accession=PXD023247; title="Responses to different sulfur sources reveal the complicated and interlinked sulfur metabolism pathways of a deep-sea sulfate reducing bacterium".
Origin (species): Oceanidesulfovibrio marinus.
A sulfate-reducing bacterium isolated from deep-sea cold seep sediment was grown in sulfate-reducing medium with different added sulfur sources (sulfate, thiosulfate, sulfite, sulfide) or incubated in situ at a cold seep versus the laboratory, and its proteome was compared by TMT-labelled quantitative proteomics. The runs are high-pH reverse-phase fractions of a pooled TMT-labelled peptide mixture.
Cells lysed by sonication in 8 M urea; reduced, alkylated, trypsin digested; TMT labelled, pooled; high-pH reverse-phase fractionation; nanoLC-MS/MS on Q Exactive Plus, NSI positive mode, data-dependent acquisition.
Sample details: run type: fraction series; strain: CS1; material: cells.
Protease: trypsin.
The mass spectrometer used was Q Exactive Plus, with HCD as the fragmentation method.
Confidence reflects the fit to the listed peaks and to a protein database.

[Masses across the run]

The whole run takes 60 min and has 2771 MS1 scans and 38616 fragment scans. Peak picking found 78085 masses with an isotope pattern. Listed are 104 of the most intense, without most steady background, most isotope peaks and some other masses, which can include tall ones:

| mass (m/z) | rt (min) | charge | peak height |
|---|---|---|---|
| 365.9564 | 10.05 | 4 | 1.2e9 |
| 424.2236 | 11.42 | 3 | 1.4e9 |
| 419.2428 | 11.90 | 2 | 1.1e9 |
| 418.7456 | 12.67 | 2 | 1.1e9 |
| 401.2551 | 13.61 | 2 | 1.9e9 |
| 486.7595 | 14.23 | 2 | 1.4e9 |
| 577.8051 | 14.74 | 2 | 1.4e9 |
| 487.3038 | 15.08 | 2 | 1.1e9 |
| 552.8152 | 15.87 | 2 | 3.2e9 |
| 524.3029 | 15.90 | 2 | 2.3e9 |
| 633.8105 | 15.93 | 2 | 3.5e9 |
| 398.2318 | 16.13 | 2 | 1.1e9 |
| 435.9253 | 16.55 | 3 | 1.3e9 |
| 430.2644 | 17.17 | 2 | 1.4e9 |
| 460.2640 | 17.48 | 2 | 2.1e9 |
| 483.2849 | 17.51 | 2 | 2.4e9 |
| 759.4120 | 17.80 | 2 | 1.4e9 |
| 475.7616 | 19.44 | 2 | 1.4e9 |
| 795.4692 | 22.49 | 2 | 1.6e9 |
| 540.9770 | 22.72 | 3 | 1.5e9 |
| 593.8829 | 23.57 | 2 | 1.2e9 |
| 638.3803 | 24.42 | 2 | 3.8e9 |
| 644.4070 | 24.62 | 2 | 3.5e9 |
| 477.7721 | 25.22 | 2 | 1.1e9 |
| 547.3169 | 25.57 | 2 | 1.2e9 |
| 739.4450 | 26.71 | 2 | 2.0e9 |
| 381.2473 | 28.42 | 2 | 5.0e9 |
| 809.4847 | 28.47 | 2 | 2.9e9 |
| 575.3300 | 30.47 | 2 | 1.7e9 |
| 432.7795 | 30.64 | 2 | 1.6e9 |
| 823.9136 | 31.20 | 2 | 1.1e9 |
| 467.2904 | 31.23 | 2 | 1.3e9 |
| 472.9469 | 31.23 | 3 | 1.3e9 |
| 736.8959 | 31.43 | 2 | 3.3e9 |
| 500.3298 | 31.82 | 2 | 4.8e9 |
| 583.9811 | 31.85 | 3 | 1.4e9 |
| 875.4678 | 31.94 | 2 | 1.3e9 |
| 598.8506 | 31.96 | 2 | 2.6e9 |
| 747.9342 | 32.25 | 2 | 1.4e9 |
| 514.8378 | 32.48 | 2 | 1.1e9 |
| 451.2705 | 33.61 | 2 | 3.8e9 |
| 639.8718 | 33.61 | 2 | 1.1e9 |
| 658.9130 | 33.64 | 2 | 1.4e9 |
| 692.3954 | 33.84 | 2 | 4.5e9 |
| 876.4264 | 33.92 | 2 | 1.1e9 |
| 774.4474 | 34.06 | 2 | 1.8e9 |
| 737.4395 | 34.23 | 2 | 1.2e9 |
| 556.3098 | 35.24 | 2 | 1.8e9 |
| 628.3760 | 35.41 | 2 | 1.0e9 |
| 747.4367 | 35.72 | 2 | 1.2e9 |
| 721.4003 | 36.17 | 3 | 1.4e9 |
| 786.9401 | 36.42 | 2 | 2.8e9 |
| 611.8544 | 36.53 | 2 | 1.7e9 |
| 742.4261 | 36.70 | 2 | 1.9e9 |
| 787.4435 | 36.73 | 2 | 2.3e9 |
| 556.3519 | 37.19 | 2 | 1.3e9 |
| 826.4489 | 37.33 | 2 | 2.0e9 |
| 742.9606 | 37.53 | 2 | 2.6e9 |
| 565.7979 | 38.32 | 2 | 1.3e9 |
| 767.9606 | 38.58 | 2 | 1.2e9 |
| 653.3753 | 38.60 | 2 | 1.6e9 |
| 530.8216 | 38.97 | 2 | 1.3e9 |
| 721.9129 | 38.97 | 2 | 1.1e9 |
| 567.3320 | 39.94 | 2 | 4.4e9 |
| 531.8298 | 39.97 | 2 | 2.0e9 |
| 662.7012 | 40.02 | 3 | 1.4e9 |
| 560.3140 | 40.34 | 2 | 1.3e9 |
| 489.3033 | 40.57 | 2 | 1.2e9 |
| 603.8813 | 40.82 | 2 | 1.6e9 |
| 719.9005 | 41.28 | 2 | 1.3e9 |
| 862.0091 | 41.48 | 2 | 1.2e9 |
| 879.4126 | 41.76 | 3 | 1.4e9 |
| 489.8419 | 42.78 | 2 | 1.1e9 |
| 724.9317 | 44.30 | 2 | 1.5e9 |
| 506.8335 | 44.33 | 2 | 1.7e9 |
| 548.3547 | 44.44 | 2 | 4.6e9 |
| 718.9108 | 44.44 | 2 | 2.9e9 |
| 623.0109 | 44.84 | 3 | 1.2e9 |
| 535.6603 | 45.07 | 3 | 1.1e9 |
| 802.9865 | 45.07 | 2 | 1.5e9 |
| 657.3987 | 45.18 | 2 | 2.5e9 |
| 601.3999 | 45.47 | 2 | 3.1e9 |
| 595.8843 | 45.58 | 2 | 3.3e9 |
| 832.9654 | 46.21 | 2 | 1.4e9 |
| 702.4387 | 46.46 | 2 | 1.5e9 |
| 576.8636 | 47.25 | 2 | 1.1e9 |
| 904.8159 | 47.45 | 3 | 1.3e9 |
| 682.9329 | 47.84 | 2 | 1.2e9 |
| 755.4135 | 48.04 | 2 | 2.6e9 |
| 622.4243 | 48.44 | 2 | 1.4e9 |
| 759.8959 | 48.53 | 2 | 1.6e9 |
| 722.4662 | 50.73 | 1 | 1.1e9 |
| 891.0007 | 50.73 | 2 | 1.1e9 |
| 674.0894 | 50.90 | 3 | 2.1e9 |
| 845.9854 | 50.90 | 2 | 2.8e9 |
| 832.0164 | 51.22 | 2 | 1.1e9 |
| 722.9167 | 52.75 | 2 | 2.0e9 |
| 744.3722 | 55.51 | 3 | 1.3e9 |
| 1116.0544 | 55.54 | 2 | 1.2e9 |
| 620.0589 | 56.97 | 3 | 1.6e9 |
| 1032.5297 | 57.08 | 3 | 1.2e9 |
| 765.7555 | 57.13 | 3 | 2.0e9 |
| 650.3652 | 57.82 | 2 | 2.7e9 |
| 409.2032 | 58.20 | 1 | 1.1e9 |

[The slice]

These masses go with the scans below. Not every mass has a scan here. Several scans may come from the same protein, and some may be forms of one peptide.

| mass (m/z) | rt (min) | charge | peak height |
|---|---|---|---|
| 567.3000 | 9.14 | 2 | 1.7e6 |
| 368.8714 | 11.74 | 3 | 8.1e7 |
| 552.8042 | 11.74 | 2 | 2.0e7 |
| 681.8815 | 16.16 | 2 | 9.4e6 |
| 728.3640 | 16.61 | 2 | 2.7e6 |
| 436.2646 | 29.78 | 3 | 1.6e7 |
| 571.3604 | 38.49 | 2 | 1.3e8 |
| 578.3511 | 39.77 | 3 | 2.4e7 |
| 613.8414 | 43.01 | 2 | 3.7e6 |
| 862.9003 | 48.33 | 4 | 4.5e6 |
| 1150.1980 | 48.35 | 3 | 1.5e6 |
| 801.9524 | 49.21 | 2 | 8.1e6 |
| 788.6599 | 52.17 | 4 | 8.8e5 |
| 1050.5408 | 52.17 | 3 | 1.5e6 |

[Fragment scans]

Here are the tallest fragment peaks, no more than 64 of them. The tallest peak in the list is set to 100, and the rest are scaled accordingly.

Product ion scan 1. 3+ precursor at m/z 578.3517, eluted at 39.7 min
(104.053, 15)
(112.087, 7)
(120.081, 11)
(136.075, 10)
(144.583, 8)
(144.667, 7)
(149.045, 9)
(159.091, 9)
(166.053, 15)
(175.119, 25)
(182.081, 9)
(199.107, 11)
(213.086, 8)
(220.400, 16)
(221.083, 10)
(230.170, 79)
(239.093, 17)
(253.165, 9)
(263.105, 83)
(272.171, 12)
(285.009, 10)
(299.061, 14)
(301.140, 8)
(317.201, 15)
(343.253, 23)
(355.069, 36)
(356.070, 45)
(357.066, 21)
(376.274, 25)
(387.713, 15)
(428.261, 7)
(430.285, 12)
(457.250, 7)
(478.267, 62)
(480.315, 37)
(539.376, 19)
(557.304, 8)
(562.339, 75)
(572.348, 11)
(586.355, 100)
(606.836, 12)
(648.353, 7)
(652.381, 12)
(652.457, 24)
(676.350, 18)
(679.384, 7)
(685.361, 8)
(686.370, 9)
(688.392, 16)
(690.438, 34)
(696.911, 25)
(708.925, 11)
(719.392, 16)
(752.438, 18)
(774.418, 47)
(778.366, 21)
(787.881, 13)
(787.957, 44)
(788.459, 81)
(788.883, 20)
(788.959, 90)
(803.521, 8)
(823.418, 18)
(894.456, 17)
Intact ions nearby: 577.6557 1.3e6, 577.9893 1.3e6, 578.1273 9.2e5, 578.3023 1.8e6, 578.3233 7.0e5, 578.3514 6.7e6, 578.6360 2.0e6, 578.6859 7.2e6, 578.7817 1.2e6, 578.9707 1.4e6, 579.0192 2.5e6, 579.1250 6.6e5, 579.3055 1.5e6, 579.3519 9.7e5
Sequences that fit: {"(+229.16)-SIFIIRPDGEK(+229.16)": "99%"}
Protein: Fis family transcriptional regulator (DQK91_17260, A0A6P1ZC21)
Fragment assignments: imm R-NH3 (112.087), imm F (120.081), tag ion (230.170), y2²⁺ (253.165), b1 (317.201), y1 (376.274), y5²⁺ (387.713), b2 (430.285), y6-NH3²⁺ (457.250), b6²⁺ (480.315), y3 (562.339), parent-H2O³⁺ (572.348), b8²⁺ (586.355), y9²⁺ (652.381), b10²⁺ (679.384), b4 (690.438), y10²⁺ (708.925), y5 (774.418), b5 (803.521)

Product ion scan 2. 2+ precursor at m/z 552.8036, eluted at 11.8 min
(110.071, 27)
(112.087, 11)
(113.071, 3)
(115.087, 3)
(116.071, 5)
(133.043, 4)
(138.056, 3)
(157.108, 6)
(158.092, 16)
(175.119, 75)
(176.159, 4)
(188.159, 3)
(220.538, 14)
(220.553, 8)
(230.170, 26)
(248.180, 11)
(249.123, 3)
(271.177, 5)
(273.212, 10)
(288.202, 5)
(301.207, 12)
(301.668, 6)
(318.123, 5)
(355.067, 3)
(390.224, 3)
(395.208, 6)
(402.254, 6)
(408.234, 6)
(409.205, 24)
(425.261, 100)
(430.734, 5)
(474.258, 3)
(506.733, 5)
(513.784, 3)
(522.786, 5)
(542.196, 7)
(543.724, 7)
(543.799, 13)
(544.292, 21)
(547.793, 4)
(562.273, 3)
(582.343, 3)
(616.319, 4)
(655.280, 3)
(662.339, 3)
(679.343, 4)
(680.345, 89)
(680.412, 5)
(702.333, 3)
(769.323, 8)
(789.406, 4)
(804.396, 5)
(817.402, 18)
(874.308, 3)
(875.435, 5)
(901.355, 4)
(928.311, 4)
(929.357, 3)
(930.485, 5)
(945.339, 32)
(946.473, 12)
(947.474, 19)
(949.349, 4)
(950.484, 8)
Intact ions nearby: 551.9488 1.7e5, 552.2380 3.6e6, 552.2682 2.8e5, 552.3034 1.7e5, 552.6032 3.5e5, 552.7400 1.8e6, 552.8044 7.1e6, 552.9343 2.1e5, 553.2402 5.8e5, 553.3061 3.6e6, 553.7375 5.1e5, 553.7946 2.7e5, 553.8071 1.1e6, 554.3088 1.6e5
Sequences that fit: {"(+229.16)-ATYDHLR": "90%"}
Protein: 4Fe-4S dicluster domain-containing protein (E8L03_11885, A0ABX6NG82)
Fragment assignments: imm H (110.071), imm R-NH3 (112.087), y1-H2O (157.108), y1-NH3 (158.092), y1 (175.119), tag ion (230.170), y2-NH3 (271.177), a1 (273.212), y2 (288.202), b1 (301.207), b2 (402.254), y3-NH3 (408.234), b5²⁺ (409.205), y3 (425.261), parent-H2O²⁺ (543.799), parent-NH3²⁺ (544.292), b4-H2O (662.339), b4 (680.345), a5 (789.406), y6 (804.396), b5 (817.402), b6 (930.485)

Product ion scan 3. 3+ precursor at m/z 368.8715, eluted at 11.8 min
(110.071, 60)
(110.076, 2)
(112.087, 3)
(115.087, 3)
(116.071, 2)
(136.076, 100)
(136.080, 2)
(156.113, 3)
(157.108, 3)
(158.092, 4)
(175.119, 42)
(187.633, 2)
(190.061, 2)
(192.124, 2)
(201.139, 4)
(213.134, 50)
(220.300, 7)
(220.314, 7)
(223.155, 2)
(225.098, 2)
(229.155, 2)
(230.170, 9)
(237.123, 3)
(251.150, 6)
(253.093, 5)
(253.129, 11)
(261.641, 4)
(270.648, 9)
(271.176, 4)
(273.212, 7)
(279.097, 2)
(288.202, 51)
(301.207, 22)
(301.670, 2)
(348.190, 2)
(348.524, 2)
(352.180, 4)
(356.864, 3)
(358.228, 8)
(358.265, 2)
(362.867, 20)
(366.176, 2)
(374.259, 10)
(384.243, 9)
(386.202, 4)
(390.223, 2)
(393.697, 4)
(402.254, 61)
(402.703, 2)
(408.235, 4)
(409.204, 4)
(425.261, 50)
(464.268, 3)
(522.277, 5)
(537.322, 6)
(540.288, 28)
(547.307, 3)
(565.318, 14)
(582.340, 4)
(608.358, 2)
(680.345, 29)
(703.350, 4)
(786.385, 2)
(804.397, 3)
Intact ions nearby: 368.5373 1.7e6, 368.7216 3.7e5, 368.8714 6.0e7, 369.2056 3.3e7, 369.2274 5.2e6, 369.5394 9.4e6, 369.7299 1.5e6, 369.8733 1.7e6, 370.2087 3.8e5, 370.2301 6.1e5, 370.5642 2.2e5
Same neutral mass as scan 2, at another charge and at about the same time. Recurring here: that scan's b1, b2, b4, b5²⁺, y1, y2, y3 and y6.
Sequences that fit: {"(+229.16)-ATYDHLR": "99%"}
Protein: 4Fe-4S dicluster domain-containing protein (E8L03_11885, A0ABX6NG82)
Fragment assignments: imm H (110.071), imm R-NH3 (112.087), imm Y (136.076), y1-H2O (157.108), y1-NH3 (158.092), y1 (175.119), y3²⁺ (213.134), internal HL-CO (223.155), internal DH-CO (225.098), tag ion (230.170), internal HL (251.150), internal DH (253.093), y4-H2O²⁺ (261.641), y4²⁺ (270.648), y2-NH3 (271.176), a1 (273.212), internal YD (279.097), y2 (288.202), b1 (301.207), y5²⁺ (352.180), parent-H2O³⁺ (362.867), internal DHL (366.176), a2 (374.259), b2-H2O (384.243), y6-H2O²⁺ (393.697), b2 (402.254), y6²⁺ (402.703), y3-NH3 (408.235), b5²⁺ (409.204), y3 (425.261), y4-H2O (522.277), a3 (537.322), y4 (540.288), b3-H2O (547.307), b3 (565.318), b4 (680.345), y5 (703.350), y6-H2O (786.385), y6 (804.397)

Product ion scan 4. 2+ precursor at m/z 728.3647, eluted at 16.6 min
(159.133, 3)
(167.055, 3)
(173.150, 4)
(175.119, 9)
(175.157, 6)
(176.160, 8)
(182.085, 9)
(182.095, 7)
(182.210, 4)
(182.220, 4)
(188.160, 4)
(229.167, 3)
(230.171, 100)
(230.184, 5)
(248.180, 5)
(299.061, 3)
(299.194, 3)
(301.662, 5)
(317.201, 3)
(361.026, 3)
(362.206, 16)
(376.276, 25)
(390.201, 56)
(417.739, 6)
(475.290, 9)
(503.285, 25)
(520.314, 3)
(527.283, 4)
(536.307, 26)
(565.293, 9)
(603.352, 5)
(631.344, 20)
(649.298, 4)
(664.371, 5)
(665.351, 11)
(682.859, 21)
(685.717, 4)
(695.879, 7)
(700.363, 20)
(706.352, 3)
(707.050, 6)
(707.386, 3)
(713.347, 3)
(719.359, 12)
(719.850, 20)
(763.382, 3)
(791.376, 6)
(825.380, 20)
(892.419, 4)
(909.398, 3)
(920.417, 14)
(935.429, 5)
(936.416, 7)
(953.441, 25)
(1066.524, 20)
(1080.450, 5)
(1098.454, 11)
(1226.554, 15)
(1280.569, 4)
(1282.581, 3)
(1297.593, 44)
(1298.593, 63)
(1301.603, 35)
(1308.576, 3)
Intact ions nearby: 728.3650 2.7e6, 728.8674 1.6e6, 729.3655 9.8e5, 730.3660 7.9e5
Sequences that fit: {"(+229.16)-C(+57.02)IQC(+57.02)EC(+57.02)K(+229.16)": "99%"}
Protein: 4Fe-4S dicluster domain-containing protein (E8L03_11885, A0ABX6NG82)
Fragment assignments: tag ion (230.171), a1 (362.206), y1 (376.276), b1 (390.201), a2 (475.290), b2 (503.285), y2 (536.307), a3 (603.352), b3 (631.344), y3 (665.351), parent-H2O²⁺ (719.359), parent-NH3²⁺ (719.850), a4 (763.382), b4 (791.376), y4 (825.380), a5 (892.419), b5 (920.417), y5-H2O (935.429), y5-NH3 (936.416), y5 (953.441), y6 (1066.524), b6 (1080.450)

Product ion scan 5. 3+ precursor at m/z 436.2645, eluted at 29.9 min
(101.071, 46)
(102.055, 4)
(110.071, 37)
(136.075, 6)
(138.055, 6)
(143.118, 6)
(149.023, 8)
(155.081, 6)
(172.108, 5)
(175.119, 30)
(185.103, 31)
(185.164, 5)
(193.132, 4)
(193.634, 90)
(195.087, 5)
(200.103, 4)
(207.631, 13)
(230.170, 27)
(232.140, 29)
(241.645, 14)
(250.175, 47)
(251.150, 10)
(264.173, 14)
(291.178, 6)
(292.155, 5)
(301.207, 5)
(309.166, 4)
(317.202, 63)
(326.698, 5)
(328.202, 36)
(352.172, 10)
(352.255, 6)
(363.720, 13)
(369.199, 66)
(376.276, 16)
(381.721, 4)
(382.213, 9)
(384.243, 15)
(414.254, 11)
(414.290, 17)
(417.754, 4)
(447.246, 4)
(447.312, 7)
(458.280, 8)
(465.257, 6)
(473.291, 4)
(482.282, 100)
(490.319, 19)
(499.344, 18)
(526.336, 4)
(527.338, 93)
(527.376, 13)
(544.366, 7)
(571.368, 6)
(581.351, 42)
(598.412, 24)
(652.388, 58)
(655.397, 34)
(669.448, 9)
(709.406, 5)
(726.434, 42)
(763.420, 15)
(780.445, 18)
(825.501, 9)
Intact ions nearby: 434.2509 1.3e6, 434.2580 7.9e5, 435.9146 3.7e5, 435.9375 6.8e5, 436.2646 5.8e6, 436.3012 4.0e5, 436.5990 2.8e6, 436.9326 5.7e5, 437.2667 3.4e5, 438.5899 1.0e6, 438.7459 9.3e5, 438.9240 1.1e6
Sequences that fit: {"(+229.16)-SPIQAVLHGR": "99%"}
Protein: 4Fe-4S dicluster domain-containing protein (E8L03_11885, A0ABX6NG82)
Fragment assignments: imm Q (101.071), imm H (110.071), internal QA-CO (172.108), y1 (175.119), y3²⁺ (185.103), internal HG (195.087), internal QA (200.103), tag ion (230.170), y2 (232.140), y4²⁺ (241.645), internal LH (251.150), y5²⁺ (291.178), b1 (317.202), y6²⁺ (326.698), y3-NH3 (352.172), y3 (369.199), y7-NH3²⁺ (382.213), b2 (414.254), y4-NH3 (465.257), y4 (482.282), a3 (499.344), b3 (527.338), y5 (581.351), y6 (652.388), b4 (655.397), b5-NH3 (709.406), b5 (726.434), y7-NH3 (763.420), y7 (780.445), b6 (825.501)

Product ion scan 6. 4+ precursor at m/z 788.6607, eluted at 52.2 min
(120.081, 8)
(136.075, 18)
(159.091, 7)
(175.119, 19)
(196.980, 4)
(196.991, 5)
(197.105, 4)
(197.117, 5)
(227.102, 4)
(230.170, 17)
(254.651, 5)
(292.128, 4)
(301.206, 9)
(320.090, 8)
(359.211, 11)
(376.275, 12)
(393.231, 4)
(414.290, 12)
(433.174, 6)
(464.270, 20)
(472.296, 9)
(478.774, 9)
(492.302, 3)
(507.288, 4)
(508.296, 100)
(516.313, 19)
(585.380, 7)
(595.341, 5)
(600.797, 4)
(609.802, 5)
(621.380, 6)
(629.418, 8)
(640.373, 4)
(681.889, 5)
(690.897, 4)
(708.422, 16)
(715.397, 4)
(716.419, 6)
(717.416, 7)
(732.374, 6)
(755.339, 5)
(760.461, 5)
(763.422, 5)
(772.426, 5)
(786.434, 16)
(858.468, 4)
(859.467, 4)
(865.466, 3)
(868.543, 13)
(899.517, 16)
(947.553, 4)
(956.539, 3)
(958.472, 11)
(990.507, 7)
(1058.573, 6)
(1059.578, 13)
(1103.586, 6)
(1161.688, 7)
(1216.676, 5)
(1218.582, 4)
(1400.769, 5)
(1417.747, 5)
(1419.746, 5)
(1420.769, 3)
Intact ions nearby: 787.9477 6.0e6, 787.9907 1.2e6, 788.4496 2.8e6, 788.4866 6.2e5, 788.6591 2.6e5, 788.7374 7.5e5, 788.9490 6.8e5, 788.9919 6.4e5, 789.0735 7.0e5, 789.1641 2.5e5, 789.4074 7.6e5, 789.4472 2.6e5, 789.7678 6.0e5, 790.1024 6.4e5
Sequences that fit: {"(+229.16)-FLVSHQPAAVTYWVEYAPEPGGQAFR at M+2": "45%", "(+229.16)-ALWNPLRNMAEYC(+57.02)K(+229.16)NQGDQASAR": "5%"}
Protein: 4Fe-4S dicluster domain-containing protein (E8L03_11885, A0ABX6NG82), if the peptide is right
Fragment assignments (best match): imm F (120.081), imm Y (136.075), imm W (159.091), y1 (175.119), y3²⁺ (197.117), tag ion (230.170), y3 (393.231), b10²⁺ (640.373), b11-H2O²⁺ (681.889), b11²⁺ (690.897), y7 (732.374), b12-H2O²⁺ (763.422), b12²⁺ (772.426), b13²⁺ (865.466), y9 (958.472)

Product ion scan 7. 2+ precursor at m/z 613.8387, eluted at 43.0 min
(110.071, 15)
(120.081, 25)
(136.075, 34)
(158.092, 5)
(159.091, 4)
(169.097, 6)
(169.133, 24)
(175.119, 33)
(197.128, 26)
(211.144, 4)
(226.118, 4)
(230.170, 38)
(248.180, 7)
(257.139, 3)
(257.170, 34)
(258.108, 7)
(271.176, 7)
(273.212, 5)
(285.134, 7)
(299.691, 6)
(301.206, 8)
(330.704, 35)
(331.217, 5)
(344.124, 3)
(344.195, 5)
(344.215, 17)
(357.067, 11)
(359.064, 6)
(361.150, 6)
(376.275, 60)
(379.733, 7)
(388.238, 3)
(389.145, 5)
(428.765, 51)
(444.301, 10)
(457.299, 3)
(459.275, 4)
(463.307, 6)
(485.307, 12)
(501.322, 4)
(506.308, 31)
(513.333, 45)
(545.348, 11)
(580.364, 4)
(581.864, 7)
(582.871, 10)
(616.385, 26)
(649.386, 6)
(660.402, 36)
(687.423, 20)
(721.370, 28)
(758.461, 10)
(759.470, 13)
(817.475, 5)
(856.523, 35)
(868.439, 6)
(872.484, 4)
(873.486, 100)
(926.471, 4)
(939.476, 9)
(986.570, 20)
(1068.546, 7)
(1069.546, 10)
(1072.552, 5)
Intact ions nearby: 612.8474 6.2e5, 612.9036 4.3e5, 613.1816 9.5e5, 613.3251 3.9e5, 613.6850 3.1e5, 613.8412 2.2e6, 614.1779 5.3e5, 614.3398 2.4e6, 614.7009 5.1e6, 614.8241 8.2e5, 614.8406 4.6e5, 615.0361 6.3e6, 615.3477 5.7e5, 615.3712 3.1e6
Sequences that fit: {"(+229.16)-ASAFDFALR": "99%"}
Protein: 4Fe-4S dicluster domain-containing protein (E8L03_11885, A0ABX6NG82)
Fragment assignments: imm F (120.081), y1-NH3 (158.092), y1 (175.119), tag ion (230.170), y2-NH3 (271.176), a1 (273.212), b1 (301.206), b2 (388.238), b3 (459.275), y4 (506.308), b5 (721.370), b6 (868.439), y8 (926.471), b7 (939.476)

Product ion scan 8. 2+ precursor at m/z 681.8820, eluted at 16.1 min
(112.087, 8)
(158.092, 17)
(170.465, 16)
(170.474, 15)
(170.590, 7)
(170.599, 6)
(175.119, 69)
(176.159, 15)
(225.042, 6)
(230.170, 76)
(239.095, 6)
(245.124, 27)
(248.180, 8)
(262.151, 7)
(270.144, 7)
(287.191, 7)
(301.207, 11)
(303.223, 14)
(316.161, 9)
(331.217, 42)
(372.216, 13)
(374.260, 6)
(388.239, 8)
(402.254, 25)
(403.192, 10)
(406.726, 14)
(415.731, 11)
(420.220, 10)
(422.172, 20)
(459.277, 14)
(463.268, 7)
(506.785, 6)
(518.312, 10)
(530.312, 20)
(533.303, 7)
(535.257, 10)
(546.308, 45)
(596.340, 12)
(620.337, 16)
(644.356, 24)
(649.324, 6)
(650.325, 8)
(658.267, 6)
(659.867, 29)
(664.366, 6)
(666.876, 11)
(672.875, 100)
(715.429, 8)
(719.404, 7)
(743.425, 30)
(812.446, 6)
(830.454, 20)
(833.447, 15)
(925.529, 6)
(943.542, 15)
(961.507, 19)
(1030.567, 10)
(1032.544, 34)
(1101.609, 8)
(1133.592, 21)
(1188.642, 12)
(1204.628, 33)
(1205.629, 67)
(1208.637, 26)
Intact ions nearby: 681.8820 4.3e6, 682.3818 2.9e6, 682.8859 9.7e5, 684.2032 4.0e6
Sequences that fit: {"(+229.16)-TAQNVSLSASR": "99%"}
Protein: 4Fe-4S dicluster domain-containing protein (E8L03_11885, A0ABX6NG82)
Fragment assignments: imm R-NH3 (112.087), y1-NH3 (158.092), y1 (175.119), tag ion (230.170), y2-NH3 (245.124), y2 (262.151), a1 (303.223), y3-NH3 (316.161), b1 (331.217), a2 (374.260), b2 (402.254), y4-NH3 (403.192), y4 (420.220), b3 (530.312), y5 (533.303), y6 (620.337), b4 (644.356), parent-H2O²⁺ (672.875), a5 (715.429), y7 (719.404), b5 (743.425), b6-H2O (812.446), b6 (830.454), y8 (833.447), b7-H2O (925.529), b7 (943.542), y9 (961.507), b8 (1030.567), y10 (1032.544), b9 (1101.609), b10 (1188.642)

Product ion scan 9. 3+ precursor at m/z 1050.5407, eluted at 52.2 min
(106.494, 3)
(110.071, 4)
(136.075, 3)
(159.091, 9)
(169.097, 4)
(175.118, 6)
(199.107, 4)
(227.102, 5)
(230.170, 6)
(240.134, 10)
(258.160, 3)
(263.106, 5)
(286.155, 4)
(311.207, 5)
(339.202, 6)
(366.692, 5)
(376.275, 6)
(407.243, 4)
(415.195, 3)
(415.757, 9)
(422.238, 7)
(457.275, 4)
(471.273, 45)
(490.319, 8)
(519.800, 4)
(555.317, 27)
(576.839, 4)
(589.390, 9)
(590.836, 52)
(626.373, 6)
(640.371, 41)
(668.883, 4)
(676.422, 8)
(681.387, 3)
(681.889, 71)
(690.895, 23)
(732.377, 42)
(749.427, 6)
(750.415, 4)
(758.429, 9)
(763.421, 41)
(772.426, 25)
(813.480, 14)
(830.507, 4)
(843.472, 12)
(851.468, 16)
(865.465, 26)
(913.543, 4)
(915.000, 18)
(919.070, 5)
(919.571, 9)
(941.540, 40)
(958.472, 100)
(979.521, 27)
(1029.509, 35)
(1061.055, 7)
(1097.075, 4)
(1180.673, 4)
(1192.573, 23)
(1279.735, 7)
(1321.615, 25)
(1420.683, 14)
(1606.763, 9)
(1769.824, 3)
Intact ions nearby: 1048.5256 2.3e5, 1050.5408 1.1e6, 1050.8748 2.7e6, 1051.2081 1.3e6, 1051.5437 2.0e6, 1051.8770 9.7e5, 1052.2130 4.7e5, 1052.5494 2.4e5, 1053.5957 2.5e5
Sequences that fit: {"(+229.16)-FLVSHQPAAVTYWVEYAPEPGGQAFR": "99%"}
Protein: 4Fe-4S dicluster domain-containing protein (E8L03_11885, A0ABX6NG82)
Fragment assignments: imm H (110.071), imm Y (136.075), imm W (159.091), internal PA (169.097), y1 (175.118), internal PE-CO (199.107), internal PE (227.102), tag ion (230.170), internal PAA (240.134), internal WV-CO (258.160), internal WV (286.155), internal PAAV (339.202), y7²⁺ (366.692), b5²⁺ (407.243), internal WVE (415.195), b6²⁺ (471.273), b2 (490.319), b7²⁺ (519.800), b8²⁺ (555.317), b3 (589.390), b9²⁺ (590.836), b10²⁺ (640.371), b4 (676.422), b11-H2O²⁺ (681.889), b11²⁺ (690.895), y7 (732.377), b12-H2O²⁺ (763.421), b12²⁺ (772.426), b5 (813.480), b13²⁺ (865.465), a6 (913.543), b14²⁺ (915.000), b6 (941.540), y9 (958.472), b15²⁺ (979.521), y10 (1029.509), b16²⁺ (1061.055), b9 (1180.673), y11 (1192.573), b10 (1279.735), y12 (1321.615), y13 (1420.683), y14 (1606.763), y15 (1769.824)

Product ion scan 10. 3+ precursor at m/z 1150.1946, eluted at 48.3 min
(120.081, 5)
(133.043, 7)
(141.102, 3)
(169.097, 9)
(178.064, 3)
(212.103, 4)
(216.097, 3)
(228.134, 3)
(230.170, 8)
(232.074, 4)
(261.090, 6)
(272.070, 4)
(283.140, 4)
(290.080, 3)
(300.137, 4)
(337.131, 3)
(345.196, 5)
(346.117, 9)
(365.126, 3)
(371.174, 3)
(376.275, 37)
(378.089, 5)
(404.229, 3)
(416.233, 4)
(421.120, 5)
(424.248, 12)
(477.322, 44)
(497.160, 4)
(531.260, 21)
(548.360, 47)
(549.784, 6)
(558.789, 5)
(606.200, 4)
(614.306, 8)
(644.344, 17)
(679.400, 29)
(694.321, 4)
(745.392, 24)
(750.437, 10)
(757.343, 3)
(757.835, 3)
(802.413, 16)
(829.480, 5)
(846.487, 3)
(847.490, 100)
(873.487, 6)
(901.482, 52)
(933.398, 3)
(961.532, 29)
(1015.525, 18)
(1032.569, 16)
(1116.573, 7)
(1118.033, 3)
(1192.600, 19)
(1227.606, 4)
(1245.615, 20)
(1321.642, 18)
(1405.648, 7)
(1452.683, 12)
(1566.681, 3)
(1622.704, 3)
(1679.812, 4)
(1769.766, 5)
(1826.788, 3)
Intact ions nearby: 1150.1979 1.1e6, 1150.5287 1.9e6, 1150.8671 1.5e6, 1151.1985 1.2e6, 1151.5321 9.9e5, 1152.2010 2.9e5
Sequences that fit: {"(+229.16)-DADLTGVNTEC(+57.02)C(+57.02)GFGGLMEC(+57.02)ANPAMATK(+229.16)": "99%"}
Protein: 4Fe-4S dicluster domain-containing protein (E8L03_11885, A0ABX6NG82)
Fragment assignments: imm F (120.081), imm C(cam) (133.043), internal PA-CO (141.102), internal PA (169.097), internal NP (212.103), internal NT (216.097), internal GGL (228.134), tag ion (230.170), internal C(+57.02)A (232.074), internal ME (261.090), internal EC(+57.02)-H2O (272.070), internal ANP (283.140), internal EC(+57.02) (290.080), internal PAM (300.137), b1 (345.196), internal C(+57.02)AN (346.117), internal C(+57.02)GF (365.126), internal PAMA (371.174), y1 (376.275), internal C(+57.02)C(+57.02)G (378.089), b2 (416.233), internal MEC(+57.02) (421.120), y6²⁺ (424.248), y2 (477.322), b3 (531.260), y3 (548.360), b4 (644.344), y4 (679.400), b5 (745.392), y5 (750.437), b6 (802.413), y6-H2O (829.480), y6 (847.490), a7 (873.487), b7 (901.482), y7 (961.532), b8 (1015.525), y8 (1032.569), b9 (1116.573), y9 (1192.600), b10-H2O (1227.606), b10 (1245.615), y10 (1321.642), b11 (1405.648), y11 (1452.683), b13 (1622.704), y14 (1679.812), b14 (1769.766), b15 (1826.788)

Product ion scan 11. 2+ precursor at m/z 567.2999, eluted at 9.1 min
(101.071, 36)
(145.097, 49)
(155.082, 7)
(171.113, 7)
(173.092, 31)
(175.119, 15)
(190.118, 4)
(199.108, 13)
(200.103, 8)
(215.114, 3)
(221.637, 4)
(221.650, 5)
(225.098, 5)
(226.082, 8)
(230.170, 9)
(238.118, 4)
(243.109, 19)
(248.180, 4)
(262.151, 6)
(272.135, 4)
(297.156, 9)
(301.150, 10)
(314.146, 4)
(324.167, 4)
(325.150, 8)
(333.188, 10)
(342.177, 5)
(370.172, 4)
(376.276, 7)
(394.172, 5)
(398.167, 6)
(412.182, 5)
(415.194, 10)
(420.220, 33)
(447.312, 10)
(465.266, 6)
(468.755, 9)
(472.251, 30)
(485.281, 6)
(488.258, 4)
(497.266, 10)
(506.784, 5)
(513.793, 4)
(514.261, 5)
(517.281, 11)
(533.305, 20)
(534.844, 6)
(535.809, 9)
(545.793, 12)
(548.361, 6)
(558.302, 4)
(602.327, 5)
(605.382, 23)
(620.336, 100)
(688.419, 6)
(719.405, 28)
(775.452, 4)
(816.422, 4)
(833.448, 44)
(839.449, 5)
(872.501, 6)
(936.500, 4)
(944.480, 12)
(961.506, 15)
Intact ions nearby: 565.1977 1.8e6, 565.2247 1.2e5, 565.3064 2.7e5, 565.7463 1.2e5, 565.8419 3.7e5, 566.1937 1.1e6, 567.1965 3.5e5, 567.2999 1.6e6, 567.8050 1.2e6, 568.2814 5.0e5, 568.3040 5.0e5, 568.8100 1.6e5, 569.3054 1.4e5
Compared with scan 8, this peptide measures about 229.16 Da lighter. The peaks in common include that scan's y1, y2, y4, y5, y6, y7, y8 and y9. Moved by the same mass: that scan's b2 to 173.092, b3 to 301.150, b4 to 415.194, b5 to 514.261.
Sequences that fit: {"TAQNVSLSASR": "99%"}
Protein: 4Fe-4S dicluster domain-containing protein (E8L03_11885, A0ABX6NG82)
Fragment assignments: imm Q (101.071), a2 (145.097), b2-H2O (155.082), b2 (173.092), y1 (175.119), internal AQ (200.103), internal QN-CO (215.114), internal QN (243.109), y2 (262.151), b3 (301.150), internal AQN (314.146), y3 (333.188), internal QNV (342.177), b4-NH3 (398.167), b4 (415.194), y4 (420.220), y9-H2O²⁺ (472.251), b5 (514.261), y5 (533.305), y6-H2O (602.327), y6 (620.336), y7 (719.405), y8-NH3 (816.422), y8 (833.448), y9-NH3 (944.480), y9 (961.506)

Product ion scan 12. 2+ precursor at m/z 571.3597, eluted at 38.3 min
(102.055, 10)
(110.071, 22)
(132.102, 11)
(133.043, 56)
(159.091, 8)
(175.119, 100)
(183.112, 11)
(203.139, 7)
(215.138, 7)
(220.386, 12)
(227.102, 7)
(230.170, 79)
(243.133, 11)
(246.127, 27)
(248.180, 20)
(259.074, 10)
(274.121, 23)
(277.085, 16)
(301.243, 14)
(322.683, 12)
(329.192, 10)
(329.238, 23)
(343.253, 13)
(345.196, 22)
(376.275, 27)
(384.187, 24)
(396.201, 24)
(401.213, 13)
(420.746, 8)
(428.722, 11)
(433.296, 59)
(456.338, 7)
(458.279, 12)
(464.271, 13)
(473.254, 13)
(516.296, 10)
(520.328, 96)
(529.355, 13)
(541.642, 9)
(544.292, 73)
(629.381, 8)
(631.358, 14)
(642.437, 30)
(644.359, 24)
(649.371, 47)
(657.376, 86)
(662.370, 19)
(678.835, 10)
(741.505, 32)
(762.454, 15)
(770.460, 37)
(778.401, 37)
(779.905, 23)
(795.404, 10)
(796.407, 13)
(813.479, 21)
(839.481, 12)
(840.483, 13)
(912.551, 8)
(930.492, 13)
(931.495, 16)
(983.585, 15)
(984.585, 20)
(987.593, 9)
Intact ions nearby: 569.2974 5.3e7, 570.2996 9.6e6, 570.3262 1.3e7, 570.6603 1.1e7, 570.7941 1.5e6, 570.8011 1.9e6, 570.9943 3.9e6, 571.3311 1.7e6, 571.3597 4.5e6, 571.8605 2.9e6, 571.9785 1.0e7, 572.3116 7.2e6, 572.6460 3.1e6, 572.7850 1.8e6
Sequences that fit: {"(+229.16)-VSLLVPER": "98%"}
Protein: 4Fe-4S dicluster domain-containing protein (E8L03_11885, A0ABX6NG82)
Fragment assignments: imm E (102.055), y1 (175.119), tag ion (230.170), a1 (301.243), b1 (329.238), y3-NH3 (384.187), y3 (401.213), b3 (529.355), b4 (642.437), b5 (741.505), y7 (813.479)

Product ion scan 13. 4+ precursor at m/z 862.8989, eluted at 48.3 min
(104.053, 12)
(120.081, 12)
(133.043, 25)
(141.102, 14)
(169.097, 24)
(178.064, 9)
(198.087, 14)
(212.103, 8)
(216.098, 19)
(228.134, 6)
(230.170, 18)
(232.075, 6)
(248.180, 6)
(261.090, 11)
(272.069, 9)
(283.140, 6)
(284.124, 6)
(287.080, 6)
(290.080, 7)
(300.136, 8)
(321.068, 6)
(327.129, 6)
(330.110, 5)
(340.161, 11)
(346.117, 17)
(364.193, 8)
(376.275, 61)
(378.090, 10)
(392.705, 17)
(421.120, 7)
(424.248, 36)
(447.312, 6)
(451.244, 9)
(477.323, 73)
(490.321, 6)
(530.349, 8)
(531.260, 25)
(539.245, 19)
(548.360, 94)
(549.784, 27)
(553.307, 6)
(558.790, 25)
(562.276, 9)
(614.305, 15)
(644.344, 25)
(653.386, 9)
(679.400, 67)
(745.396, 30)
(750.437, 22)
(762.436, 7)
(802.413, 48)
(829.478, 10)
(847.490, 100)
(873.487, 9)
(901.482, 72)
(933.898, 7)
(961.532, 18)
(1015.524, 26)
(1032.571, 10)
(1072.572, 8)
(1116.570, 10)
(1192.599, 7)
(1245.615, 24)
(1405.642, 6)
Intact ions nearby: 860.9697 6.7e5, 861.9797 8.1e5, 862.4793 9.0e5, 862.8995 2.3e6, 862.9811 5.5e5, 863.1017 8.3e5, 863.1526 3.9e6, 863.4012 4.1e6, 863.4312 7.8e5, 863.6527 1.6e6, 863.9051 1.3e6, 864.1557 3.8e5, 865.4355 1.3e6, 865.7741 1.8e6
Same neutral mass as scan 10, in a different charge state and at about the same time. The peaks in common include scan 10's y3, y4, y5, y6, y6²⁺, y7, y8 and y9.
Sequences that fit: {"(+229.16)-DADLTGVNTEC(+57.02)C(+57.02)GFGGLMEC(+57.02)ANPAMATK(+229.16)": "99%"}
Protein: 4Fe-4S dicluster domain-containing protein (E8L03_11885, A0ABX6NG82)
Fragment assignments: imm M (104.053), imm F (120.081), imm C(cam) (133.043), internal PA-CO (141.102), internal PA (169.097), internal NT-H2O (198.087), internal NP (212.103), internal NT (216.098), internal GGL (228.134), tag ion (230.170), internal C(+57.02)A (232.075), internal ME (261.090), internal EC(+57.02)-H2O (272.069), internal ANP (283.140), internal EC(+57.02) (290.080), internal PAM (300.136), internal C(+57.02)C(+57.02) (321.068), internal C(+57.02)AN (346.117), y1 (376.275), internal C(+57.02)C(+57.02)G (378.090), internal MEC(+57.02) (421.120), y6²⁺ (424.248), y2 (477.323), y3-H2O (530.349), b3 (531.260), y3 (548.360), b4 (644.344), y4 (679.400), b5 (745.396), y5 (750.437), b6 (802.413), y6-H2O (829.478), y6 (847.490), a7 (873.487), b7 (901.482), y7 (961.532), b8 (1015.524), y8 (1032.571), b9 (1116.570), y9 (1192.599), b10 (1245.615), b11 (1405.642)

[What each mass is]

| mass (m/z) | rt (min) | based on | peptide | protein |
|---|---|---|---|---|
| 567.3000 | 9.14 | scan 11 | TAQNVSLSASR | 4Fe-4S dicluster domain-containing protein (A0ABX6NG82) |
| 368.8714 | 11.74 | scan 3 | (+229.16)-ATYDHLR | 4Fe-4S dicluster domain-containing protein (A0ABX6NG82) |
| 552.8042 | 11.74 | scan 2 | (+229.16)-ATYDHLR | 4Fe-4S dicluster domain-containing protein (A0ABX6NG82) |
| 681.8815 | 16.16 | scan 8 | (+229.16)-TAQNVSLSASR | 4Fe-4S dicluster domain-containing protein (A0ABX6NG82) |
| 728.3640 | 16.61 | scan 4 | (+229.16)-C(+57.02)IQC(+57.02)EC(+57.02)K(+229.16) | 4Fe-4S dicluster domain-containing protein (A0ABX6NG82) |
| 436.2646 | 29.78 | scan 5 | (+229.16)-SPIQAVLHGR | 4Fe-4S dicluster domain-containing protein (A0ABX6NG82) |
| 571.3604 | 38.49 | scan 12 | (+229.16)-VSLLVPER | 4Fe-4S dicluster domain-containing protein (A0ABX6NG82) |
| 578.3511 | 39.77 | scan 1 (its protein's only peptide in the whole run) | (+229.16)-SIFIIRPDGEK(+229.16) | Fis family transcriptional regulator (A0A6P1ZC21) (rests on one peptide) |
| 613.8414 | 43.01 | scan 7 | (+229.16)-ASAFDFALR | 4Fe-4S dicluster domain-containing protein (A0ABX6NG82) |
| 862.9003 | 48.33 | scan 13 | (+229.16)-DADLTGVNTEC(+57.02)C(+57.02)GFGGLMEC(+57.02)ANPAMATK(+229.16) | 4Fe-4S dicluster domain-containing protein (A0ABX6NG82) |
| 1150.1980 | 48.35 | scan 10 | (+229.16)-DADLTGVNTEC(+57.02)C(+57.02)GFGGLMEC(+57.02)ANPAMATK(+229.16) | 4Fe-4S dicluster domain-containing protein (A0ABX6NG82) |
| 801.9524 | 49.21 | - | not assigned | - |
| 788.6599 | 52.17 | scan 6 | (+229.16)-FLVSHQPAAVTYWVEYAPEPGGQAFR at M+2 (only a guess) | 4Fe-4S dicluster domain-containing protein (A0ABX6NG82), if the peptide is right |
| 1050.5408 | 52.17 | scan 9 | (+229.16)-FLVSHQPAAVTYWVEYAPEPGGQAFR | 4Fe-4S dicluster domain-containing protein (A0ABX6NG82) |

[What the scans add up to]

- Scans 2, 3, 4, 5, 7, 8, 9, 10, 11, 12 and 13: 8 peptides of 4Fe-4S dicluster domain-containing protein (E8L03_11885, A0ABX6NG82). These scans cover residues 136-143, 244-253, 262-272, 315-321, 399-407, 449-455, 574-601 and 738-763 of its 778 residues. Scan 6 may belong here too.